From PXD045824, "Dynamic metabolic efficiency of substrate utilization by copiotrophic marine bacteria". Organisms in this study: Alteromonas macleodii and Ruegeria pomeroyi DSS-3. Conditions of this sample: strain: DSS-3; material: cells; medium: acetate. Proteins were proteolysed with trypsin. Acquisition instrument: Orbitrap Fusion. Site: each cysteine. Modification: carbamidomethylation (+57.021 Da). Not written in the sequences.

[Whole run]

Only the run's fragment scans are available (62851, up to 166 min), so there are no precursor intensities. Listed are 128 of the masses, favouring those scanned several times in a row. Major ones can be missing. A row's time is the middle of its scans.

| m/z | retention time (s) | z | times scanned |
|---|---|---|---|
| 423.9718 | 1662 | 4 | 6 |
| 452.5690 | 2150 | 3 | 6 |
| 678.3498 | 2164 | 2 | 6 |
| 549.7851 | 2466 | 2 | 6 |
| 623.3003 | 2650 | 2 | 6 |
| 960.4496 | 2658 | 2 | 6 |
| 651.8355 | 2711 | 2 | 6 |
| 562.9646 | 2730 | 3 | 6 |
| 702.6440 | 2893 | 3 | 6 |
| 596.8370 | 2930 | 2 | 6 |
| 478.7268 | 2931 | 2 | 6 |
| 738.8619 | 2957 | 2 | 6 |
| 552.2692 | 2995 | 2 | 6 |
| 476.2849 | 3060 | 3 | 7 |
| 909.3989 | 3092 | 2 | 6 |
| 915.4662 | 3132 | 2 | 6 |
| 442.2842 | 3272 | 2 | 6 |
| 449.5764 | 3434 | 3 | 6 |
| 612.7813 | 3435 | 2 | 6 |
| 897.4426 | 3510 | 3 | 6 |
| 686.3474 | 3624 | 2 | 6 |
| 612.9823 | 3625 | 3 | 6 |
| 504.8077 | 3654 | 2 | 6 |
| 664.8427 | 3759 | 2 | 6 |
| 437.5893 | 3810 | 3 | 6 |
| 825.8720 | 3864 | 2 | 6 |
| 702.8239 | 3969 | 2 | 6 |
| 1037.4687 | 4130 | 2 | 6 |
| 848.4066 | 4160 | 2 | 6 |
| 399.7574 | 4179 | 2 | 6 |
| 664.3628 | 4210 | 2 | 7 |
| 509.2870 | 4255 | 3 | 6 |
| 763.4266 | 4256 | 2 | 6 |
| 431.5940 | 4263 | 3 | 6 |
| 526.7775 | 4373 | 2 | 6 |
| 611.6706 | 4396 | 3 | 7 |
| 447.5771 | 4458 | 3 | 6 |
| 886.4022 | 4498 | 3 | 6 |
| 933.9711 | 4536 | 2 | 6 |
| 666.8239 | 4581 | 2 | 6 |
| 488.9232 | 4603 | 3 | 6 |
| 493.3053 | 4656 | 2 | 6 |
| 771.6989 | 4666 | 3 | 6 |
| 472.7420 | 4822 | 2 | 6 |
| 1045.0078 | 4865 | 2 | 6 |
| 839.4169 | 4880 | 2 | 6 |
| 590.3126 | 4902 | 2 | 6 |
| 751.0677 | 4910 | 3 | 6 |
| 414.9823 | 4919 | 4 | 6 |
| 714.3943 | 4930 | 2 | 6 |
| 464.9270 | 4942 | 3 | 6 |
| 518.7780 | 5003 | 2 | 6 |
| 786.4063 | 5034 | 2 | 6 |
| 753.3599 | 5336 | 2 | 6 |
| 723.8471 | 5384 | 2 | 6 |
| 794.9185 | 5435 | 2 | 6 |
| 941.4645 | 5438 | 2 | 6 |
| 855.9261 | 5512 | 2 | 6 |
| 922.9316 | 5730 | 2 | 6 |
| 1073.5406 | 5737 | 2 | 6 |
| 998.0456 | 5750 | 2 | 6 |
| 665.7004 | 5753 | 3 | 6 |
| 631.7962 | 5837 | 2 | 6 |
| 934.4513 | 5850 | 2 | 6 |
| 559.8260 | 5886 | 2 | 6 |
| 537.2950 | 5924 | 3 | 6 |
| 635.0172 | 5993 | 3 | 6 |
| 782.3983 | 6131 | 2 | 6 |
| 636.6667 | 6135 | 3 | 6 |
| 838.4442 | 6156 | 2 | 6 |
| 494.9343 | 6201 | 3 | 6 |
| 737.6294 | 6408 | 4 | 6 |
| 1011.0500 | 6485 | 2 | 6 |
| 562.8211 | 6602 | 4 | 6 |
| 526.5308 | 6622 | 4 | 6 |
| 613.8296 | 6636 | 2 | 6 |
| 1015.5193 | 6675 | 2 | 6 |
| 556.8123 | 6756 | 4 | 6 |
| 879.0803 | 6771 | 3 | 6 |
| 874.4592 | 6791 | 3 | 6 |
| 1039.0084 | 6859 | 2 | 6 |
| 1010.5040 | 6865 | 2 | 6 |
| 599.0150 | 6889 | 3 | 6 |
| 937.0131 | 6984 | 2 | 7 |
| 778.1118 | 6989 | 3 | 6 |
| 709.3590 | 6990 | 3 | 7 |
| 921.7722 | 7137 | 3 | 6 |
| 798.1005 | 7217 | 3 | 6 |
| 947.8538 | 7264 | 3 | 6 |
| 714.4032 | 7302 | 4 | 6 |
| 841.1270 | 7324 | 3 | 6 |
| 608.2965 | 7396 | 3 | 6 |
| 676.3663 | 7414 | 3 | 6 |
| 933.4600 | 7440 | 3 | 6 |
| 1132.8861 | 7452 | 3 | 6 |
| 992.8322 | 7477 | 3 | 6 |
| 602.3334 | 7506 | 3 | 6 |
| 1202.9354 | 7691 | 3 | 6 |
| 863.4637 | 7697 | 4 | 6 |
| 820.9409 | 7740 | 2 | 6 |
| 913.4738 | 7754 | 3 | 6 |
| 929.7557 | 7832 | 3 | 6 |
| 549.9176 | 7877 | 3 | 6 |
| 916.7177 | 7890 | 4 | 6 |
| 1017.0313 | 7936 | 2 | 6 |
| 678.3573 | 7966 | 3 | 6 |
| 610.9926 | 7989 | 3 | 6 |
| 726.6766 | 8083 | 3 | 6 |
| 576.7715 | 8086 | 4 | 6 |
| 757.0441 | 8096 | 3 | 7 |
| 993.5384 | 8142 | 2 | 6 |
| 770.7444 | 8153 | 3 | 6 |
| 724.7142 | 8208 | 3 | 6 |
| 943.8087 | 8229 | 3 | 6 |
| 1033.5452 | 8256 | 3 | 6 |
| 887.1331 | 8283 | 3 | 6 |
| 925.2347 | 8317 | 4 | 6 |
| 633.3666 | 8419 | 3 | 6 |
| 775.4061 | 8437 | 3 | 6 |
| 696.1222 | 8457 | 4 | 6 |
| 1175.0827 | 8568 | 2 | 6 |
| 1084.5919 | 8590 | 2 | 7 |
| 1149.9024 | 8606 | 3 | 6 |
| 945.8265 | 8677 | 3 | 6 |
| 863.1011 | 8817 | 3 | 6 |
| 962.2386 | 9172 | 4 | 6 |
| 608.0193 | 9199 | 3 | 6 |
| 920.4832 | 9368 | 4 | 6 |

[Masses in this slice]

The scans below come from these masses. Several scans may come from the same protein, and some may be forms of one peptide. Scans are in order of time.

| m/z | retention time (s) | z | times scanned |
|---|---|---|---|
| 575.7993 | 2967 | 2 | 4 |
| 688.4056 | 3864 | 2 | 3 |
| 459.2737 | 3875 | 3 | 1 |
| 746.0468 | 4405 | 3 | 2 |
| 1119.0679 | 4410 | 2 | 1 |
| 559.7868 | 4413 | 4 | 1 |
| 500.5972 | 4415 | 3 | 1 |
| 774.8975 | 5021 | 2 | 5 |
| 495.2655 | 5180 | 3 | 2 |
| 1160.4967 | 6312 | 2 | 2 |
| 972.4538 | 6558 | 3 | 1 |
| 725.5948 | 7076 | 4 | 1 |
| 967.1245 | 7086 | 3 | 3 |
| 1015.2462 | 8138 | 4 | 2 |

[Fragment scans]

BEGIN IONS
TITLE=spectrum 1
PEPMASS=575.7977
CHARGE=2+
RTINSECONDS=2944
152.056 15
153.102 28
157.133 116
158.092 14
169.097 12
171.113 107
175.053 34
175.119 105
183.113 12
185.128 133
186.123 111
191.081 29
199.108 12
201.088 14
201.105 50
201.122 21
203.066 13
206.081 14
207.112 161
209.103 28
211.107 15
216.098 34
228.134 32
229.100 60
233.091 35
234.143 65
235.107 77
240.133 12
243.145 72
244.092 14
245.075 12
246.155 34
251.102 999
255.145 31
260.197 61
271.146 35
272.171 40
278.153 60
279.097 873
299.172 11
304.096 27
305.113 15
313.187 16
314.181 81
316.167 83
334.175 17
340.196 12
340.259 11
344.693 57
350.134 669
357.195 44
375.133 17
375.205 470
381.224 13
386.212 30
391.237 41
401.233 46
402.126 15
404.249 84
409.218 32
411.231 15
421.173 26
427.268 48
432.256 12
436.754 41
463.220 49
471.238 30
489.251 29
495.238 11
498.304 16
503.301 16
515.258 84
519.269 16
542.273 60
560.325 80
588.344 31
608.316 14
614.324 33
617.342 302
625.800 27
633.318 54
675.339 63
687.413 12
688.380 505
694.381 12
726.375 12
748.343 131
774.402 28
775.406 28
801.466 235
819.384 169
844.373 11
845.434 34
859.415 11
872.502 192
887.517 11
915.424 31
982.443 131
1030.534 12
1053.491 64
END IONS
Matches:
  DYALAGGKPMK, 0.99
Assigned peaks:
* 278.15 = y2
* 375.21 = y3
* 503.30 = y4
* 560.33 = y5
* 617.34 = y6
* 688.38 = y7
* 344.69 = y7++
* 801.47 = y8
* 401.23 = y8++
* 872.50 = y9
* 436.75 = y9++
* 279.10 = b2
* 350.13 = b3
* 463.22 = b4
* 357.20 = y3-H2O
* 251.10 = a2
* 157.13 = int(AL-CO)
* 185.13 = int(AL)
* 186.12 = int(GK)
* 201.11 = int(PM-CO)
* 207.11 = int(YA-CO)
* 229.10 = int(PM)
* 235.11 = int(YA)
* 243.15 = int(GGK)
* 299.17 = int(LAGG)
* 313.19 = int(ALAG)
* 314.18 = int(AGGK)
* 340.20 = int(GGKP)
Likely also present: VAYADNDGISK/2 at m/z 576.78, with b2 171.11, y2 234.14, b3 334.18, y4 404.25, y6 633.32, y7 748.34, y8 819.38, y9 982.44

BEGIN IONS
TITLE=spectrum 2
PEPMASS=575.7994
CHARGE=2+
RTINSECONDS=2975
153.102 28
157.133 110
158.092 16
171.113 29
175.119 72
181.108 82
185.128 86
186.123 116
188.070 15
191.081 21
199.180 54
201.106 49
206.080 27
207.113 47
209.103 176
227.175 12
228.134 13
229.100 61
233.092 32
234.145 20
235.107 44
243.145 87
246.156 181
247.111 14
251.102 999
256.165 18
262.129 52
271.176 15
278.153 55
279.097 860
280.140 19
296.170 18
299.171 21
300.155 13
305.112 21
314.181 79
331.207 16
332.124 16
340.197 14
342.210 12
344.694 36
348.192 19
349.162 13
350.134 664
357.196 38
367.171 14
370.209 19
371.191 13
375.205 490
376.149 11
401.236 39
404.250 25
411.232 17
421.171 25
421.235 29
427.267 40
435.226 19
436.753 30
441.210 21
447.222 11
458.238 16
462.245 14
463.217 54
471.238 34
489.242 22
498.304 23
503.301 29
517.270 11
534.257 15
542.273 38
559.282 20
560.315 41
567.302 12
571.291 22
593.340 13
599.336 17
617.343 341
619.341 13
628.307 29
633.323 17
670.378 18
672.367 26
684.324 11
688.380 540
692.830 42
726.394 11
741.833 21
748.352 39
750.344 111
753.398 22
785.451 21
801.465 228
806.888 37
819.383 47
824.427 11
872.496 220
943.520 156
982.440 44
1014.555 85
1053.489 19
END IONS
The same precursor as scan 1. Recurring here: scan 1's y4, y6, y7, y7++, y8, y8++, y9 and y9++.
Matches:
  DYALAGGKPMK, 0.99
Assigned peaks:
* 278.15 = y2
* 375.21 = y3
* 503.30 = y4
* 617.34 = y6
* 688.38 = y7
* 344.69 = y7++
* 801.47 = y8
* 401.24 = y8++
* 872.50 = y9
* 436.75 = y9++
* 279.10 = b2
* 350.13 = b3
* 463.22 = b4
* 534.26 = b5
* 357.20 = y3-H2O
* 332.12 = b3-H2O
* 251.10 = a2
* 435.23 = a4
* 157.13 = int(AL-CO)
* 185.13 = int(AL)
* 186.12 = int(GK)
* 201.11 = int(PM-CO)
* 207.11 = int(YA-CO)
* 229.10 = int(PM)
* 235.11 = int(YA)
* 243.15 = int(GGK)
* 256.17 = int(ALA)
* 299.17 = int(LAGG)
* 314.18 = int(AGGK)
* 340.20 = int(GGKP)
* 348.19 = int(YAL)
Likely also present: VAYADNDGISK/2 at m/z 576.78, with b2 171.11, y2 234.15, y4 404.25, y6 633.32, y8 819.38, y9 982.44, y10 1053.49

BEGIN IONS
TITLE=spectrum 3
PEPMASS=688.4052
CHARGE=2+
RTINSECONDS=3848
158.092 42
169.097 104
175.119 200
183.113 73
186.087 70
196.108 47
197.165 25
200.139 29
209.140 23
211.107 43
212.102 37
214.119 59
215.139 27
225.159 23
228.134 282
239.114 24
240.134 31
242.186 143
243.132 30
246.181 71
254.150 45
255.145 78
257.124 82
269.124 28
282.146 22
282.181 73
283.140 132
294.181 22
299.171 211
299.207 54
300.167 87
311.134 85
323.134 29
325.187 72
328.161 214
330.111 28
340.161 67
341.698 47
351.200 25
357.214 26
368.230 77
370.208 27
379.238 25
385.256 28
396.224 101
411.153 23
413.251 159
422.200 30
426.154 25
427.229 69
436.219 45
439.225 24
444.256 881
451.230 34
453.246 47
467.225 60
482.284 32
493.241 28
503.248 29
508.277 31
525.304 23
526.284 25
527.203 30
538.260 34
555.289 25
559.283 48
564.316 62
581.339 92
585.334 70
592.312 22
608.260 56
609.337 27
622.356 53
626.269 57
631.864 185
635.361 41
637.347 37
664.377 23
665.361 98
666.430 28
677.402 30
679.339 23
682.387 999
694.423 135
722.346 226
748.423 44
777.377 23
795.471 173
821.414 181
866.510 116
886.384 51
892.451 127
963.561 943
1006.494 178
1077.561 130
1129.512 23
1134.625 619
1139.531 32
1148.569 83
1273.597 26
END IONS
Matches:
  IKGNPALPPLAER, 0.99
Assigned peaks:
* 175.12 = y1
* 585.33 = y5
* 682.39 = y6
* 341.70 = y6++
* 795.47 = y7
* 866.51 = y8
* 963.56 = y9
* 482.28 = y9++
* 1134.63 = y11
* 631.86 = y12++
* 242.19 = b2
* 299.21 = b3
* 413.25 = b4
* 581.34 = b6
* 694.42 = b7
* 158.09 = y1-NH3
* 664.38 = y6-H2O
* 665.36 = y6-NH3
* 225.16 = b2-NH3
* 282.18 = b3-NH3
* 396.22 = b4-NH3
* 564.32 = b6-NH3
* 677.40 = b7-NH3
* 385.26 = a4
* 666.43 = a7
* 169.10 = int(PA)
* 212.10 = int(NP)
* 269.12 = int(GNP)
* 283.14 = int(NPA)
* 300.17 = int(KGN)
* 340.16 = int(GNPA)
* 508.28 = int(PPLAE)
Likely also present: LNAANAVYDPATR/2 at m/z 688.35, with b2 228.13, b3 299.17, b4 370.21, y4 444.26, b6 555.29, y5 559.28, y6 722.35, y7 821.41, y8 892.45, y9 1006.49, y11 1148.57

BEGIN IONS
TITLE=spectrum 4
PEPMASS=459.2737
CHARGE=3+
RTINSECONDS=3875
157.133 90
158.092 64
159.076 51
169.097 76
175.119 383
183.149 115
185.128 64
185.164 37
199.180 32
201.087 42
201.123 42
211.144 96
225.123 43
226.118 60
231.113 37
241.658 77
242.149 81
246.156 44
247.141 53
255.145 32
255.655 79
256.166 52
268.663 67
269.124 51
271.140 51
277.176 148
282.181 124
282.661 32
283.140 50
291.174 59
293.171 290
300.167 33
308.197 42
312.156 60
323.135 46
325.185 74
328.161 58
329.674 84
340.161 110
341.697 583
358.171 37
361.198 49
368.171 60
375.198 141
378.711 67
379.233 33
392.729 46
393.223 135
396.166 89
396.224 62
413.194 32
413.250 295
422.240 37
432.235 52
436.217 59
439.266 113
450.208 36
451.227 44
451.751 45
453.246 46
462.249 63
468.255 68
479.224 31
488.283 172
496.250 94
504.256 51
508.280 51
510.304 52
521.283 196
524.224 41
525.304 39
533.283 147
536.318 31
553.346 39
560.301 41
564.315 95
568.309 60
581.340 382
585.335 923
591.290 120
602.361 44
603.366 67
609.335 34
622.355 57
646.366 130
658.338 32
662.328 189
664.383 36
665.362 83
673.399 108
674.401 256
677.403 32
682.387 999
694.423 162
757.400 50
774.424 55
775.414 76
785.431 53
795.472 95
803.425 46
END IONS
The same neutral mass as scan 3, in a different charge state and at about the same time. The peaks in common include scan 3's b4, b6, b7, y1, y5, y6, y6++ and y7.
Matches:
  IKGNPALPPLAER, 0.99
Assigned peaks:
* 175.12 = y1
* 375.20 = y3
* 488.28 = y4
* 585.34 = y5
* 293.17 = y5++
* 682.39 = y6
* 341.70 = y6++
* 795.47 = y7
* 413.25 = b4
* 510.30 = b5
* 255.66 = b5++
* 581.34 = b6
* 291.17 = b6++
* 694.42 = b7
* 158.09 = y1-NH3
* 358.17 = y3-NH3
* 568.31 = y5-NH3
* 664.38 = y6-H2O
* 665.36 = y6-NH3
* 282.18 = b3-NH3
* 396.22 = b4-NH3
* 247.14 = b5-NH3++
* 564.32 = b6-NH3
* 282.66 = b6-NH3++
* 677.40 = b7-NH3
* 553.35 = a6
* 157.13 = int(AL-CO)
* 169.10 = int(PA)
* 183.15 = int(LP-CO)
* 185.13 = int(AL)
* 201.09 = int(AE)
* 211.14 = int(LP)
* 269.12 = int(GNP)
* 283.14 = int(NPA)
* 300.17 = int(KGN)
* 308.20 = int(LPP)
* 340.16 = int(GNPA)
* 379.23 = int(PALP)

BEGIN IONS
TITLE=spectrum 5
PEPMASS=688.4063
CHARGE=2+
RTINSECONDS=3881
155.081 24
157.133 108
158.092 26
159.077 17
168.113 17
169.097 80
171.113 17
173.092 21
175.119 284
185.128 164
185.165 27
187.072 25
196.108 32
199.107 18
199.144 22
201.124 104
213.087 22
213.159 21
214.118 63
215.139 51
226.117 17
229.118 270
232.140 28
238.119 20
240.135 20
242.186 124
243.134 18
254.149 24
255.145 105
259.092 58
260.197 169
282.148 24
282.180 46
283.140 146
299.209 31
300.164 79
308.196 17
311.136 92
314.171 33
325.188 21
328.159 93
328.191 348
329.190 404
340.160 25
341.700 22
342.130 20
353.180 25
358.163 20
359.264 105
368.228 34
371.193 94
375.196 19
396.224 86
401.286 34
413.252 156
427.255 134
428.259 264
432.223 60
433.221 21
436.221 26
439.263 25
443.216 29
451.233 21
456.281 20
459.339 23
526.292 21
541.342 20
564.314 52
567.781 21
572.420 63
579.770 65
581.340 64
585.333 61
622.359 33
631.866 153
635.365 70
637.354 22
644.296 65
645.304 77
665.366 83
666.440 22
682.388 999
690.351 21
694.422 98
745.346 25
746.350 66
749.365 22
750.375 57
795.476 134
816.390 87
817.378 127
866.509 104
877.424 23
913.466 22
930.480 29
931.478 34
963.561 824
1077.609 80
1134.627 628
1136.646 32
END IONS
The same neutral mass as scan 4, at another charge and at about the same time. Recurring here: scan 4's b6, b7, y1, y3, y5, y6, y6++ and y7.
Matches:
  IKGNPALPPLAER, 0.99
Assigned peaks:
* 175.12 = y1
* 375.20 = y3
* 585.33 = y5
* 682.39 = y6
* 341.70 = y6++
* 795.48 = y7
* 866.51 = y8
* 963.56 = y9
* 1077.61 = y10
* 1134.63 = y11
* 631.87 = y12++
* 242.19 = b2
* 299.21 = b3
* 413.25 = b4
* 581.34 = b6
* 694.42 = b7
* 158.09 = y1-NH3
* 665.37 = y6-NH3
* 282.18 = b3-NH3
* 396.22 = b4-NH3
* 564.31 = b6-NH3
* 157.13 = int(AL-CO)
* 169.10 = int(PA)
* 185.13 = int(AL)
* 283.14 = int(NPA)
* 300.16 = int(KGN)
* 308.20 = int(LPP)
* 314.17 = int(LAE)
* 340.16 = int(GNPA)

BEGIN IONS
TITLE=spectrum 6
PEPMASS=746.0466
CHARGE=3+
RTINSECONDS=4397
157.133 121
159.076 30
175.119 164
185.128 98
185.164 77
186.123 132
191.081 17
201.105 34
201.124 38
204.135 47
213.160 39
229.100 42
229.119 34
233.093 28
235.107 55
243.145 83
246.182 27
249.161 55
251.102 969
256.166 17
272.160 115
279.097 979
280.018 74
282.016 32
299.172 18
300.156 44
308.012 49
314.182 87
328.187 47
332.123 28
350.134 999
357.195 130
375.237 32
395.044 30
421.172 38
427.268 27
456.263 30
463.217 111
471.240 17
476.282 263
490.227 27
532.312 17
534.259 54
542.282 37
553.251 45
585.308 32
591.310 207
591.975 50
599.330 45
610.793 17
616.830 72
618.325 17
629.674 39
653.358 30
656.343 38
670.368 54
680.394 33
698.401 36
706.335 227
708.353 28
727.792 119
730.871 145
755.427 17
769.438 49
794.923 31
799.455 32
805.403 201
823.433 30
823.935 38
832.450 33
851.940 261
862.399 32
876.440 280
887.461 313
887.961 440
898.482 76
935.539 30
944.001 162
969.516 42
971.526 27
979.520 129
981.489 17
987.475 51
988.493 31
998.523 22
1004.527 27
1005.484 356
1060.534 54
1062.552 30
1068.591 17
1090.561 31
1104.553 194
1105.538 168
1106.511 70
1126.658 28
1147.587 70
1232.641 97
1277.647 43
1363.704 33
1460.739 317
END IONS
Against scan 2, the neutral mass is about 1085.53 Da heavier. Shared peaks include that scan's b2, b3, b4 and b5. Shifted by that mass, divided by the ion's charge: that scan's y3 to 1460.74 (y13 here), y7++ to 887.46 (y17++ here), y8++ to 944.00 (y18++ here), y9++ to 979.52 (y19++ here).
Matches:
  DYALAGGKPMKVEAVDDTTVR, 0.99
Assigned peaks:
* 175.12 = y1
* 375.24 = y3
* 476.28 = y4
* 591.31 = y5
* 706.34 = y6
* 805.40 = y7
* 876.44 = y8
* 1005.48 = y9
* 1104.55 = y10
* 1232.64 = y11
* 616.83 = y11++
* 1460.74 = y13
* 730.87 = y13++
* 794.92 = y14++
* 823.43 = y15++
* 851.94 = y16++
* 887.46 = y17++
* 944.00 = y18++
* 629.67 = y18+++
* 979.52 = y19++
* 279.10 = b2
* 350.13 = b3
* 463.22 = b4
* 534.26 = b5
* 332.12 = b3-H2O
* 251.10 = a2
* 157.13 = int(AL-CO)
* 185.13 = int(AL)
* 186.12 = int(GK)
* 201.11 = int(PM-CO)
* 201.12 = int(TV)
* 229.10 = int(PM)
* 229.12 = int(VE)
* 235.11 = int(YA)
* 243.15 = int(GGK)
* 256.17 = int(ALA)
* 299.17 = int(LAGG)
* 300.16 = int(VEA)
* 314.18 = int(AGGK)
* 357.20 = int(KPM)
* 456.26 = int(PMKV)
* 585.31 = int(PMKVE)
* 656.34 = int(PMKVEA)
* 823.94 = y15++ iso1
* 887.96 = y17++ iso1

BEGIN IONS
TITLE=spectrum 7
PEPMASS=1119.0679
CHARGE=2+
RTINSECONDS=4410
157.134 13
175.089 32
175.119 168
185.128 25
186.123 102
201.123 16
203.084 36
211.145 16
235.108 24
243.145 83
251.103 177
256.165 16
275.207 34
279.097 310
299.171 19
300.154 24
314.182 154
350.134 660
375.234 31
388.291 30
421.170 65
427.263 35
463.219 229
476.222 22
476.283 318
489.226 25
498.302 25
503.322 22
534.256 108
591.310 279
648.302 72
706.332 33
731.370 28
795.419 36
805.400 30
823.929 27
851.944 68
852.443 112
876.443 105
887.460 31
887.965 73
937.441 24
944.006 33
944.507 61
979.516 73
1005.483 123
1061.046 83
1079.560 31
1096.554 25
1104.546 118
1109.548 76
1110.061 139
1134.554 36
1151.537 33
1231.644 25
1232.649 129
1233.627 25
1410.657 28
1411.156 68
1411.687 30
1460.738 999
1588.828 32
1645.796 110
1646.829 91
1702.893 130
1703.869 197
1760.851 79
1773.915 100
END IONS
Matches:
  DYALAGGKPMKVEAVDDTTVR via the M+1 peak, 0.99
Assigned peaks:
* 175.12 = y1
* 375.23 = y3
* 476.28 = y4
* 591.31 = y5
* 706.33 = y6
* 805.40 = y7
* 876.44 = y8
* 1005.48 = y9
* 1104.55 = y10
* 1232.65 = y11
* 1460.74 = y13
* 1588.83 = y14
* 1702.89 = y16
* 851.94 = y16++
* 1773.92 = y17
* 887.46 = y17++
* 944.01 = y18++
* 979.52 = y19++
* 1061.05 = y20++
* 279.10 = b2
* 350.13 = b3
* 463.22 = b4
* 534.26 = b5
* 648.30 = b7
* 1231.64 = b12
* 1760.85 = b17
* 251.10 = a2
* 1109.55 = precursor-H2O++
* 1110.06 = precursor-NH3++
* 157.13 = int(AL-CO)
* 185.13 = int(AL)
* 186.12 = int(GK)
* 201.12 = int(TV)
* 235.11 = int(YA)
* 243.15 = int(GGK)
* 256.17 = int(ALA)
* 299.17 = int(LAGG)
* 300.15 = int(VEA)
* 314.18 = int(AGGK)
* 852.44 = y16++ iso1
* 887.97 = y17++ iso1
* 944.51 = y18++ iso1

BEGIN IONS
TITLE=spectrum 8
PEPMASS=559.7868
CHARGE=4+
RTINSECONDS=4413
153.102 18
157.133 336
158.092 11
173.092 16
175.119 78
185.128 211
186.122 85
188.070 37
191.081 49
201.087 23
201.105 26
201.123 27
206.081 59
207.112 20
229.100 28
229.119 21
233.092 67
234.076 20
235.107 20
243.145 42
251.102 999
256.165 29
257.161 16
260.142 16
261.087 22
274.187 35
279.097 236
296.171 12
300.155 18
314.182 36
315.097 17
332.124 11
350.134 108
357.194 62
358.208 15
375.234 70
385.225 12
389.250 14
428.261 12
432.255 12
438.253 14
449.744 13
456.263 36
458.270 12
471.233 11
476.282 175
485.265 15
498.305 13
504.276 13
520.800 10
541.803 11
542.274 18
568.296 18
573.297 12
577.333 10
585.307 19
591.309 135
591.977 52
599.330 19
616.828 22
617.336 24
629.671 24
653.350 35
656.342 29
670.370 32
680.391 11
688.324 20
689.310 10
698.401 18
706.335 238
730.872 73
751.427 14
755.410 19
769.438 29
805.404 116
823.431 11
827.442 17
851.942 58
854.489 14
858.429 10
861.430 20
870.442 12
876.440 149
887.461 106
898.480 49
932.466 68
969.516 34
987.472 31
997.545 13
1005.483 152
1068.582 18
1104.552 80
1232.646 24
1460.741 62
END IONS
Same neutral mass as scan 6, in a different charge state and at about the same time. Shared peaks include scan 6's y10, y11, y11++, y13, y13++, y16++, y17++ and y18+++.
Matches:
  DYALAGGKPMKVEAVDDTTVR, 0.99
Assigned peaks:
* 175.12 = y1
* 274.19 = y2
* 375.23 = y3
* 476.28 = y4
* 591.31 = y5
* 706.34 = y6
* 805.40 = y7
* 876.44 = y8
* 1005.48 = y9
* 1104.55 = y10
* 1232.65 = y11
* 616.83 = y11++
* 1460.74 = y13
* 730.87 = y13++
* 851.94 = y16++
* 568.30 = y16+++
* 887.46 = y17++
* 591.98 = y17+++
* 629.67 = y18+++
* 653.35 = y19+++
* 279.10 = b2
* 350.13 = b3
* 158.09 = y1-NH3
* 257.16 = y2-NH3
* 358.21 = y3-NH3
* 458.27 = y4-H2O
* 573.30 = y5-H2O
* 688.32 = y6-H2O
* 689.31 = y6-NH3
* 858.43 = y8-H2O
* 261.09 = b2-H2O
* 332.12 = b3-H2O
* 251.10 = a2
* 157.13 = int(AL-CO)
* 173.09 = int(EA-CO)
* 185.13 = int(AL)
* 186.12 = int(GK)
* 201.09 = int(EA)
* 201.11 = int(PM-CO)
* 201.12 = int(TV)
* 207.11 = int(YA-CO)
* 229.10 = int(PM)
* 229.12 = int(VE)
* 235.11 = int(YA)
* 243.15 = int(GGK)
* 256.17 = int(ALA)
* 260.14 = int(MK)
* 300.16 = int(VEA)
* 314.18 = int(AGGK)
* 357.19 = int(KPM)
* 456.26 = int(PMKV)
* 585.31 = int(PMKVE)
* 656.34 = int(PMKVEA)

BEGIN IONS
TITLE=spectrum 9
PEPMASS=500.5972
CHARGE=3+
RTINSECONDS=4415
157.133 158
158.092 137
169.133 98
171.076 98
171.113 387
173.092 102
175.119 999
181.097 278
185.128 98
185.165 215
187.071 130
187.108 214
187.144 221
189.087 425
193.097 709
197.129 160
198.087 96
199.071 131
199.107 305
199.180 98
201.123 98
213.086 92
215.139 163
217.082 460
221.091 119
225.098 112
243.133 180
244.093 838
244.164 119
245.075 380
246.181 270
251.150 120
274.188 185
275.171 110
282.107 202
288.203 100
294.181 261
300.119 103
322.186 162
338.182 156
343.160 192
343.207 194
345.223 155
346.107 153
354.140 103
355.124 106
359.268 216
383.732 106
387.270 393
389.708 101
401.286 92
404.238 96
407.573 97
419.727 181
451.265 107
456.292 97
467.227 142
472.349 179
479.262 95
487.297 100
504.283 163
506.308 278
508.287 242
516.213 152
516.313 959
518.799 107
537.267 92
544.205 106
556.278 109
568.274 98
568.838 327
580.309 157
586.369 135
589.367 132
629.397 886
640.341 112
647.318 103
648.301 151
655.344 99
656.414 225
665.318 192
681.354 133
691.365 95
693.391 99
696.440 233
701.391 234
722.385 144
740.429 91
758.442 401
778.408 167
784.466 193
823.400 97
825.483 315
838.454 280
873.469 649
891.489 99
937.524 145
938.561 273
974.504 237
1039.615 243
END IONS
Matches:
  DTM(ox)PTLESHILVK, 0.99
Assigned peaks:
* 246.18 = y2
* 359.27 = y3
* 472.35 = y4
* 696.44 = y6
* 825.48 = y7
* 938.56 = y8
* 1039.62 = y9
* 568.84 = y10++
* 217.08 = b2
* 404.24 = y7-H2O++
* 199.07 = b2-H2O
* 300.12 = b3-CH4SO
* 346.11 = b3-H2O
* 544.21 = b5-H2O
* 189.09 = a2
* 479.26 = precursor-CH4SO+++
Likely also present: GYDQVVHDVAIQR/3 at m/z 500.59, with y1 175.12, b2 221.09, y4 487.30, y5 586.37, y6 701.39, y7 838.45, y8 937.52

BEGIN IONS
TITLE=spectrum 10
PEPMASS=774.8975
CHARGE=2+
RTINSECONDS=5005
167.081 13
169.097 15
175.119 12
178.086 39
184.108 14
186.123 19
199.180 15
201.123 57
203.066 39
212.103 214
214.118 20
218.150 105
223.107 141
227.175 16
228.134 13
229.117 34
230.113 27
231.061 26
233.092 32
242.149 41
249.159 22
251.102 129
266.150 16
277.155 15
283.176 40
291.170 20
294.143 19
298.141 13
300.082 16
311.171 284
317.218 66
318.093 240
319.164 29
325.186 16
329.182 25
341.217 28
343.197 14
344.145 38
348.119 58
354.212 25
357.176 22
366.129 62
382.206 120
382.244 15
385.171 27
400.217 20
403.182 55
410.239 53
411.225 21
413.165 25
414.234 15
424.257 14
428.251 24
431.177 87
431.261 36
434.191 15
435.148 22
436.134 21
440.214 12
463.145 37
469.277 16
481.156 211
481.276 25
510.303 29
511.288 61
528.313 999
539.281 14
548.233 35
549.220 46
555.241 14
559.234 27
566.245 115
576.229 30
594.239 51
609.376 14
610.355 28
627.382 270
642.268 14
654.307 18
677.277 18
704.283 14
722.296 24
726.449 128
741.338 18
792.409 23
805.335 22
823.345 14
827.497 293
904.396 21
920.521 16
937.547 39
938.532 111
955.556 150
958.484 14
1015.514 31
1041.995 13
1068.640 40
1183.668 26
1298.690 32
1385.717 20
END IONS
Matches:
  YSDDLQTVVPNVAK, 0.99
Assigned peaks:
* 218.15 = y2
* 317.22 = y3
* 431.26 = y4
* 528.31 = y5
* 627.38 = y6
* 726.45 = y7
* 827.50 = y8
* 955.56 = y9
* 1068.64 = y10
* 1183.67 = y11
* 1298.69 = y12
* 1385.72 = y13
* 251.10 = b2
* 366.13 = b3
* 481.16 = b4
* 594.24 = b5
* 722.30 = b6
* 823.35 = b7
* 201.12 = y2-NH3
* 414.23 = y4-NH3
* 511.29 = y5-NH3
* 610.36 = y6-NH3
* 937.55 = y9-H2O
* 938.53 = y9-NH3
* 469.28 = y9-H2O++
* 233.09 = b2-H2O
* 348.12 = b3-H2O
* 463.15 = b4-H2O
* 576.23 = b5-H2O
* 704.28 = b6-H2O
* 805.34 = b7-H2O
* 904.40 = b8-H2O
* 223.11 = a2
* 566.25 = a5
* 184.11 = int(PN-CO)
* 186.12 = int(NV-CO)
* 203.07 = int(SD)
* 212.10 = int(PN)
* 214.12 = int(NV)
* 229.12 = int(DL)
* 230.11 = int(QT)
* 231.06 = int(DD)
* 242.15 = int(LQ)
* 300.08 = int(SDD-H2O)
* 311.17 = int(VPN)
* 318.09 = int(SDD)
* 325.19 = int(LQT-H2O)
* 329.18 = int(QTV)
* 343.20 = int(LQT)
* 344.15 = int(DDL)
* 357.18 = int(DLQ)
* 382.21 = int(PNVA)
* 410.24 = int(VVPN)
* 428.25 = int(QTVV)
* 431.18 = int(SDDL)

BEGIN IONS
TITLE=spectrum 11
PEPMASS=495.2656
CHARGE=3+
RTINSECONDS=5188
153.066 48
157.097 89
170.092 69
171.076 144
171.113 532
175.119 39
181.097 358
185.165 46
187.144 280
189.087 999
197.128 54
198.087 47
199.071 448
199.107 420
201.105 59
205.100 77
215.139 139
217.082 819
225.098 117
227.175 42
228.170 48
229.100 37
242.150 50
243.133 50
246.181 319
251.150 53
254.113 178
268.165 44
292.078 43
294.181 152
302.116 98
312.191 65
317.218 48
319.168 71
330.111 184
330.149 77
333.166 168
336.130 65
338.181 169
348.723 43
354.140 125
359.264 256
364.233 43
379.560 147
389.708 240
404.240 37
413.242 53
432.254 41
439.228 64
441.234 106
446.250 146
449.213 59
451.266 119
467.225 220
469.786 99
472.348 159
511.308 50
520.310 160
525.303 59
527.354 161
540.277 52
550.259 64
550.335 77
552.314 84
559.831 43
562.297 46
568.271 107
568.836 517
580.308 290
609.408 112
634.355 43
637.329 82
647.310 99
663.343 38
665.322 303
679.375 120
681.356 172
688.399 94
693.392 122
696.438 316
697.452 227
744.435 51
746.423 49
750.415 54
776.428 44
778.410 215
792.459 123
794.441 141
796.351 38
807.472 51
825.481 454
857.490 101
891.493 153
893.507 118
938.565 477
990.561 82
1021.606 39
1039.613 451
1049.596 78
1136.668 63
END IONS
Relative to scan 9, this peptide measures about 15.99 Da lighter. Recurring here: scan 9's y2, y3, y4, y6, y7, y8, y9 and y10++.
Matches:
  DTMPTLESHILVK, 0.99
Assigned peaks:
* 246.18 = y2
* 359.26 = y3
* 472.35 = y4
* 609.41 = y5
* 696.44 = y6
* 348.72 = y6++
* 825.48 = y7
* 413.24 = y7++
* 938.57 = y8
* 469.79 = y8++
* 1039.61 = y9
* 520.31 = y9++
* 1136.67 = y10
* 568.84 = y10++
* 379.56 = y10+++
* 634.36 = y11++
* 217.08 = b2
* 228.17 = y2-H2O
* 807.47 = y7-H2O
* 404.24 = y7-H2O++
* 1021.61 = y9-H2O
* 511.31 = y9-H2O++
* 559.83 = y10-H2O++
* 199.07 = b2-H2O
* 330.11 = b3-H2O
* 189.09 = a2
* 171.11 = int(PT-CO)
* 181.10 = int(PT-H2O)
* 187.14 = int(TL-CO)
* 197.13 = int(TL-H2O)
* 199.11 = int(PT)
* 201.11 = int(MP-CO)
* 215.14 = int(TL)
* 225.10 = int(SH)
* 227.18 = int(IL)
* 229.10 = int(MP)
* 243.13 = int(LE)
* 251.15 = int(HI)
* 294.18 = int(PTL-H2O)
* 312.19 = int(PTL)
* 330.15 = int(TMP)
* 336.13 = int(ESH-H2O)
* 338.18 = int(SHI)
* 354.14 = int(ESH)
* 364.23 = int(HIL)
* 441.23 = int(PTLE)
* 451.27 = int(SHIL)
* 467.23 = int(LESH)
* 665.32 = int(PTLESH)

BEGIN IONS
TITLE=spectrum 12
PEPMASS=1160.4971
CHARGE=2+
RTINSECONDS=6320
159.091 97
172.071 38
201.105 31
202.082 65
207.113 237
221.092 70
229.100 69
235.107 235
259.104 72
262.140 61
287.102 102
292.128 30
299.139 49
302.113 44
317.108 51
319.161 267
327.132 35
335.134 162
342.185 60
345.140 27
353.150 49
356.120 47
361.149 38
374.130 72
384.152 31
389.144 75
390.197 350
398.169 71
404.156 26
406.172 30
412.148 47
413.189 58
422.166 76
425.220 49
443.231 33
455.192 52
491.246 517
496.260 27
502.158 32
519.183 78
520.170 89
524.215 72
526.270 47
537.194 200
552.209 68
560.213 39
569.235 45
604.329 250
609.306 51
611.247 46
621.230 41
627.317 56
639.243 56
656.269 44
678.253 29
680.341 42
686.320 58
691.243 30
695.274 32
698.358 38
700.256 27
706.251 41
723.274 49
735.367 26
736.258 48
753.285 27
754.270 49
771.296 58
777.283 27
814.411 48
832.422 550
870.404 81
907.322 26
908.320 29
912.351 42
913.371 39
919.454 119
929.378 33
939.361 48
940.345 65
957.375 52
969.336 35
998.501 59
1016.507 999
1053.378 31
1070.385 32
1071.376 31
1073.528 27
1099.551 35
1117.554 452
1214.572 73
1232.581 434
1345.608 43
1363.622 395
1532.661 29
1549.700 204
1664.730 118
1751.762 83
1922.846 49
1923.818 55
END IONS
Matches:
  AYYGNSDWMDTPSPMLTAGDK, 0.99
Assigned peaks:
* 262.14 = y2
* 319.16 = y3
* 390.20 = y4
* 491.25 = y5
* 604.33 = y6
* 735.37 = y7
* 832.42 = y8
* 919.45 = y9
* 1016.51 = y10
* 1117.55 = y11
* 1232.58 = y12
* 1363.62 = y13
* 1549.70 = y14
* 1664.73 = y15
* 1751.76 = y16
* 235.11 = b2
* 398.17 = b3
* 455.19 = b4
* 569.24 = b5
* 656.27 = b6
* 771.30 = b7
* 957.38 = b8
* 814.41 = y8-H2O
* 998.50 = y10-H2O
* 1099.55 = y11-H2O
* 1214.57 = y12-H2O
* 1345.61 = y13-H2O
* 1532.66 = y14-NH3
* 552.21 = b5-NH3
* 639.24 = b6-NH3
* 753.29 = b7-H2O
* 754.27 = b7-NH3
* 939.36 = b8-H2O
* 940.35 = b8-NH3
* 207.11 = a2
* 929.38 = a8
* 172.07 = int(GN)
* 201.11 = int(PM-CO)
* 202.08 = int(NS)
* 221.09 = int(YG)
* 229.10 = int(PM)
* 259.10 = int(GNS)
* 299.14 = int(YY-CO)
* 302.11 = int(DW)
* 317.11 = int(NSD)
* 327.13 = int(YY)
* 335.13 = int(YGN)
* 342.19 = int(PML)
* 345.14 = int(TAGD)
* 374.13 = int(GNSD)
* 384.15 = int(YYG)
* 389.14 = int(SDW)
* 422.17 = int(YGNS)
* 443.23 = int(PMLT)
* 526.27 = int(PSPML)
* 627.32 = int(PSPMLT)
* 159.09 = Imm-W

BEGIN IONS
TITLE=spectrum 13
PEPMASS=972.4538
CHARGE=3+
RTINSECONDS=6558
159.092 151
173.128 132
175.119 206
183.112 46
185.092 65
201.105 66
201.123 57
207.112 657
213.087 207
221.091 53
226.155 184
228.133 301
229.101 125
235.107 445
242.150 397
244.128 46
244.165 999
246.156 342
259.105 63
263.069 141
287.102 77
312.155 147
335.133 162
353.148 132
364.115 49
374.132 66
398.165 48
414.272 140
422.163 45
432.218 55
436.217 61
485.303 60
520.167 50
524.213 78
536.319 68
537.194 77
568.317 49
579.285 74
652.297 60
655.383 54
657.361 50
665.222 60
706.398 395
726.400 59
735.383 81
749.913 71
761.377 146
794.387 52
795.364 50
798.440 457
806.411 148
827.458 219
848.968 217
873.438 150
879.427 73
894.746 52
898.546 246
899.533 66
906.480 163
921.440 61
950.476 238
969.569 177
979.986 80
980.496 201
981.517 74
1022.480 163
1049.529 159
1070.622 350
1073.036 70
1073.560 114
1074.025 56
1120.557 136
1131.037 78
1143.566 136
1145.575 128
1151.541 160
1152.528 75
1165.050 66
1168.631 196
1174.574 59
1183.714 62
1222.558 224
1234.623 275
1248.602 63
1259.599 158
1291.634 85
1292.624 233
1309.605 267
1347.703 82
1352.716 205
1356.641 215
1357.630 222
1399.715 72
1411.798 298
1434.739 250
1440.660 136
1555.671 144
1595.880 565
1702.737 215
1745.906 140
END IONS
Matches:
  AYYGNSDWM(ox)DTPSPMLTAGDKLAGLPK, 0.99
Assigned peaks:
* 244.17 = y2
* 414.27 = y4
* 485.30 = y5
* 898.55 = y9
* 969.57 = y10
* 1070.62 = y11
* 1183.71 = y12
* 1411.80 = y14
* 706.40 = y14++
* 749.91 = y15++
* 1595.88 = y16
* 798.44 = y16++
* 848.97 = y17++
* 906.48 = y18++
* 979.99 = y19++
* 1073.04 = y20++
* 1259.60 = y24++
* 235.11 = b2
* 398.17 = b3
* 226.16 = y2-H2O
* 1165.05 = y22-H2O++
* 1222.56 = y23-NH3++
* 207.11 = a2
* 242.15 = int(LAG)
* 259.11 = int(GNS)
* 335.13 = int(YGN)
* 364.12 = int(M(ox)DT)
* 374.13 = int(GNSD)
* 422.16 = int(YGNS)
* 159.09 = Imm-W

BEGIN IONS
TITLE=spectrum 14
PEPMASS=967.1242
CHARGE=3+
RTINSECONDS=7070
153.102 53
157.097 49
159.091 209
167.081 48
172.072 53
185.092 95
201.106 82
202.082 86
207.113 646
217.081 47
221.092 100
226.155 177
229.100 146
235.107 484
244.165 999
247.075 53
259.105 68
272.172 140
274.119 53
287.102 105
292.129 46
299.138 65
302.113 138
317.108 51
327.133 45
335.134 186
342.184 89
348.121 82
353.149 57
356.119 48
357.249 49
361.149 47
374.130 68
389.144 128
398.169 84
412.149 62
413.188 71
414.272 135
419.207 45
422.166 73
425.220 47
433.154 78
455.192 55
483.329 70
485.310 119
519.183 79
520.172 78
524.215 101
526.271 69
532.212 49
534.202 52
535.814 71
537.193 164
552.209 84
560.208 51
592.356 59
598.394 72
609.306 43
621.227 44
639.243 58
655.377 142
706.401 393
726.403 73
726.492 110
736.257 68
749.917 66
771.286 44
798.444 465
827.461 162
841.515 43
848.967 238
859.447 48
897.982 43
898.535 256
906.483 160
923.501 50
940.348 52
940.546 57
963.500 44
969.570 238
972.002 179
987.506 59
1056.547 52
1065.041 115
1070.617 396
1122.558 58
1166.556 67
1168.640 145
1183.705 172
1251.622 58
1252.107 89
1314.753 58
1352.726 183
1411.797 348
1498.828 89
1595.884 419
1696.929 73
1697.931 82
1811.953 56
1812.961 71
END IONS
Against scan 13, this peptide measures about 15.99 Da lighter. Shared peaks include that scan's y12, y14, y14++, y15++, y16, y16++, y17++ and y18++. Shifted by that mass, divided by the ion's charge: scan 13's y19++ to 972.00, y20++ to 1065.04.
Matches:
  AYYGNSDWMDTPSPMLTAGDKLAGLPK, 0.99
Assigned peaks:
* 244.17 = y2
* 357.25 = y3
* 414.27 = y4
* 485.31 = y5
* 598.39 = y6
* 726.49 = y7
* 841.52 = y8
* 898.54 = y9
* 969.57 = y10
* 1070.62 = y11
* 535.81 = y11++
* 1183.71 = y12
* 592.36 = y12++
* 1314.75 = y13
* 1411.80 = y14
* 706.40 = y14++
* 1498.83 = y15
* 749.92 = y15++
* 1595.88 = y16
* 798.44 = y16++
* 1696.93 = y17
* 848.97 = y17++
* 1811.95 = y18
* 906.48 = y18++
* 972.00 = y19++
* 1065.04 = y20++
* 1122.56 = y21++
* 235.11 = b2
* 398.17 = b3
* 455.19 = b4
* 226.16 = y2-H2O
* 552.21 = b5-NH3
* 639.24 = b6-NH3
* 940.35 = b8-NH3
* 207.11 = a2
* 157.10 = int(PS-CO)
* 167.08 = int(PS-H2O)
* 172.07 = int(GN)
* 185.09 = int(PS)
* 201.11 = int(PM-CO)
* 202.08 = int(NS)
* 217.08 = int(DT)
* 221.09 = int(YG)
* 229.10 = int(PM)
* 247.08 = int(MD)
* 259.11 = int(GNS)
* 274.12 = int(DW-CO)
* 299.14 = int(YY-CO)
* 302.11 = int(DW)
* 317.11 = int(NSD)
* 327.13 = int(YY)
* 335.13 = int(YGN)
* 342.18 = int(PML)
* 348.12 = int(MDT)
* 374.13 = int(GNSD)
* 389.14 = int(SDW)
* 413.19 = int(PSPM)
* 422.17 = int(YGNS)
* 433.15 = int(DWM)
* 526.27 = int(PSPML)
* 534.20 = int(WMDT)
* 159.09 = Imm-W
* 1697.93 = y17 iso1
* 1812.96 = y18 iso1

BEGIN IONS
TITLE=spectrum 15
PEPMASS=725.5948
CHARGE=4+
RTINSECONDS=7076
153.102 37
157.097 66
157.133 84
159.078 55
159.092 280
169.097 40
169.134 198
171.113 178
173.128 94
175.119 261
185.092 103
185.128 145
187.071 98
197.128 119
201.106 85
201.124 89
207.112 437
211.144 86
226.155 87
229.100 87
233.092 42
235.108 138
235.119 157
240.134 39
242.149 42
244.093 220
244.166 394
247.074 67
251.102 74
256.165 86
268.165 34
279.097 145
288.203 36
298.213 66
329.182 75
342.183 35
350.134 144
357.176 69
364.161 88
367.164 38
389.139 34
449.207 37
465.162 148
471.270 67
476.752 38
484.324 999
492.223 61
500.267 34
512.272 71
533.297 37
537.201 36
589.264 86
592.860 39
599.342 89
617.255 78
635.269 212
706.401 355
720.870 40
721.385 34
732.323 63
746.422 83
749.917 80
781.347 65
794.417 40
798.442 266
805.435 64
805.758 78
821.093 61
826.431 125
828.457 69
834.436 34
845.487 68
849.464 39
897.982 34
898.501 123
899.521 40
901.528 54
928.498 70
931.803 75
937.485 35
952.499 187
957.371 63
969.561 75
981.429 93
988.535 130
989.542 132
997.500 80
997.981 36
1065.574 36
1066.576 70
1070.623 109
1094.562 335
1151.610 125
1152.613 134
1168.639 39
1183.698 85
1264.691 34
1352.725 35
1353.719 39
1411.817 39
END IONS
The same neutral mass as scan 14, at another charge and at about the same time. The peaks in common include that scan's b2, y2, y10, y11, y12, y14++, y15++ and y16++.
Matches:
  AYYGNSDWMDTPSPMLTAGDKLAGLPK, 0.90
Assigned peaks:
* 244.17 = y2
* 969.56 = y10
* 1070.62 = y11
* 1183.70 = y12
* 706.40 = y14++
* 471.27 = y14+++
* 749.92 = y15++
* 798.44 = y16++
* 235.11 = b2
* 957.37 = b8
* 226.16 = y2-H2O
* 207.11 = a2
* 242.15 = int(LAG)
* 244.09 = int(AGD)
* 268.17 = int(GLP)
* 342.18 = int(PML)
* 159.09 = Imm-W

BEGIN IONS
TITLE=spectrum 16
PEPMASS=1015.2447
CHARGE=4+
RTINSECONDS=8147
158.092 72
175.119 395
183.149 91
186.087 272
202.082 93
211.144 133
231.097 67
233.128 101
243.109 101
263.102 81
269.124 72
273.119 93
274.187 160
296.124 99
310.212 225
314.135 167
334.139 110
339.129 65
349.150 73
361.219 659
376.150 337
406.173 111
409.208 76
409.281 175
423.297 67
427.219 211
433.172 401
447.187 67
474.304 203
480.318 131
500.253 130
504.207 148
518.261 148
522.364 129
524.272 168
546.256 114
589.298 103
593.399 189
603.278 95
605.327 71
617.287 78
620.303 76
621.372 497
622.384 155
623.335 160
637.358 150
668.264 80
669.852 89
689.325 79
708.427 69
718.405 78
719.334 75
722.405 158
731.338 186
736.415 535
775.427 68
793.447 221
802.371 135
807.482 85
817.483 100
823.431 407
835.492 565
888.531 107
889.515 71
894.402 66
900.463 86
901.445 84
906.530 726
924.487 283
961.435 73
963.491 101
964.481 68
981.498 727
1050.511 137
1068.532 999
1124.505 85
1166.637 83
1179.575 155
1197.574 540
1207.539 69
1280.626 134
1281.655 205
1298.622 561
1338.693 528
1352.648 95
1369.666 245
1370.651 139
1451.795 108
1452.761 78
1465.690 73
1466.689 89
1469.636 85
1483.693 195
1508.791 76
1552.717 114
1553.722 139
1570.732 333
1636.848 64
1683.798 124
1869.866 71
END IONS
Matches:
  LPSEPLVVAPYDGIGQYGGQFDALSNATESGTSDFLSVR, 0.99
Assigned peaks:
* 175.12 = y1
* 274.19 = y2
* 361.22 = y3
* 474.30 = y4
* 621.37 = y5
* 823.43 = y7
* 924.49 = y8
* 981.50 = y9
* 1068.53 = y10
* 1197.57 = y11
* 1298.62 = y12
* 1369.67 = y13
* 1483.69 = y14
* 1570.73 = y15
* 1869.87 = y18
* 211.14 = b2
* 427.22 = b4
* 524.27 = b5
* 637.36 = b6
* 736.42 = b7
* 835.49 = b8
* 906.53 = b9
* 1166.64 = b11
* 1338.69 = b13
* 1508.79 = b15
* 1636.85 = b16
* 158.09 = y1-NH3
* 963.49 = y9-H2O
* 964.48 = y9-NH3
* 1050.51 = y10-H2O
* 1179.58 = y11-H2O
* 1465.69 = y14-H2O
* 1466.69 = y14-NH3
* 1552.72 = y15-H2O
* 1553.72 = y15-NH3
* 409.21 = b4-H2O
* 718.41 = b7-H2O
* 817.48 = b8-H2O
* 183.15 = a2
* 708.43 = a7
* 186.09 = int(GQ)
* 202.08 = int(SN)
* 231.10 = int(TE)
* 243.11 = int(GGQ)
* 263.10 = int(FD)
* 273.12 = int(SNA)
* 296.12 = int(PSE-H2O)
* 310.21 = int(PLV)
* 314.14 = int(PSE)
* 334.14 = int(FDA)
* 349.15 = int(GQY)
* 376.15 = int(PYD)
* 406.17 = int(GQYG)
* 409.28 = int(PLVV)
* 433.17 = int(PYDG)
* 447.19 = int(APYD)
* 480.32 = int(PLVVA)
* 546.26 = int(PYDGI)
* 603.28 = int(PYDGIG)
* 623.34 = int(PSEPLV)

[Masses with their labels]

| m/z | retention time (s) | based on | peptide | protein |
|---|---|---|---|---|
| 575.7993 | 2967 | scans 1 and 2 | DYALAGGKPMK | Oligopeptide ABC transporter, periplasmic oligopeptide-binding protein (Q5LVJ5) |
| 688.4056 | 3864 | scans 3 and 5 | IKGNPALPPLAER | Oligopeptide ABC transporter, periplasmic oligopeptide-binding protein (Q5LVJ5) |
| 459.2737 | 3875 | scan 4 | IKGNPALPPLAER | Oligopeptide ABC transporter, periplasmic oligopeptide-binding protein (Q5LVJ5) |
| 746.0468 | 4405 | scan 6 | DYALAGGKPMKVEAVDDTTVR | Oligopeptide ABC transporter, periplasmic oligopeptide-binding protein (Q5LVJ5) |
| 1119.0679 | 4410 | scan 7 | DYALAGGKPMKVEAVDDTTVR via the M+1 peak | Oligopeptide ABC transporter, periplasmic oligopeptide-binding protein (Q5LVJ5) |
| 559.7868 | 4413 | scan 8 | DYALAGGKPMKVEAVDDTTVR | Oligopeptide ABC transporter, periplasmic oligopeptide-binding protein (Q5LVJ5) |
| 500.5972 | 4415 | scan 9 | DTM(ox)PTLESHILVK | Oligopeptide ABC transporter, periplasmic oligopeptide-binding protein (Q5LVJ5) |
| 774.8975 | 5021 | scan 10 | YSDDLQTVVPNVAK | Oligopeptide ABC transporter, periplasmic oligopeptide-binding protein (Q5LVJ5) |
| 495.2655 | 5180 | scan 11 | DTMPTLESHILVK | Oligopeptide ABC transporter, periplasmic oligopeptide-binding protein (Q5LVJ5) |
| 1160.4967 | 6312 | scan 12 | AYYGNSDWMDTPSPMLTAGDK | Oligopeptide ABC transporter, periplasmic oligopeptide-binding protein (Q5LVJ5) |
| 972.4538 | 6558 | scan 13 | AYYGNSDWM(ox)DTPSPMLTAGDKLAGLPK | Oligopeptide ABC transporter, periplasmic oligopeptide-binding protein (Q5LVJ5) |
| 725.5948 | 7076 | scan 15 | AYYGNSDWMDTPSPMLTAGDKLAGLPK | Oligopeptide ABC transporter, periplasmic oligopeptide-binding protein (Q5LVJ5) |
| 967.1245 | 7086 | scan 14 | AYYGNSDWMDTPSPMLTAGDKLAGLPK | Oligopeptide ABC transporter, periplasmic oligopeptide-binding protein (Q5LVJ5) |
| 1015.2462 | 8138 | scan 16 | LPSEPLVVAPYDGIGQYGGQFDALSNATESGTSDFLSVR | Oligopeptide ABC transporter, periplasmic oligopeptide-binding protein (Q5LVJ5) |

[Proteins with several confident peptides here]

- Scans 1, 2, 3, 4, 5, 6, 7, 8, 9, 10, 11, 12, 13, 14, 15 and 16: 8 peptides of Oligopeptide ABC transporter, periplasmic oligopeptide-binding protein (SPO0706, Q5LVJ5). These scans cover residues 70-121, 128-141, 192-212 and 269-308 of its 679 residues.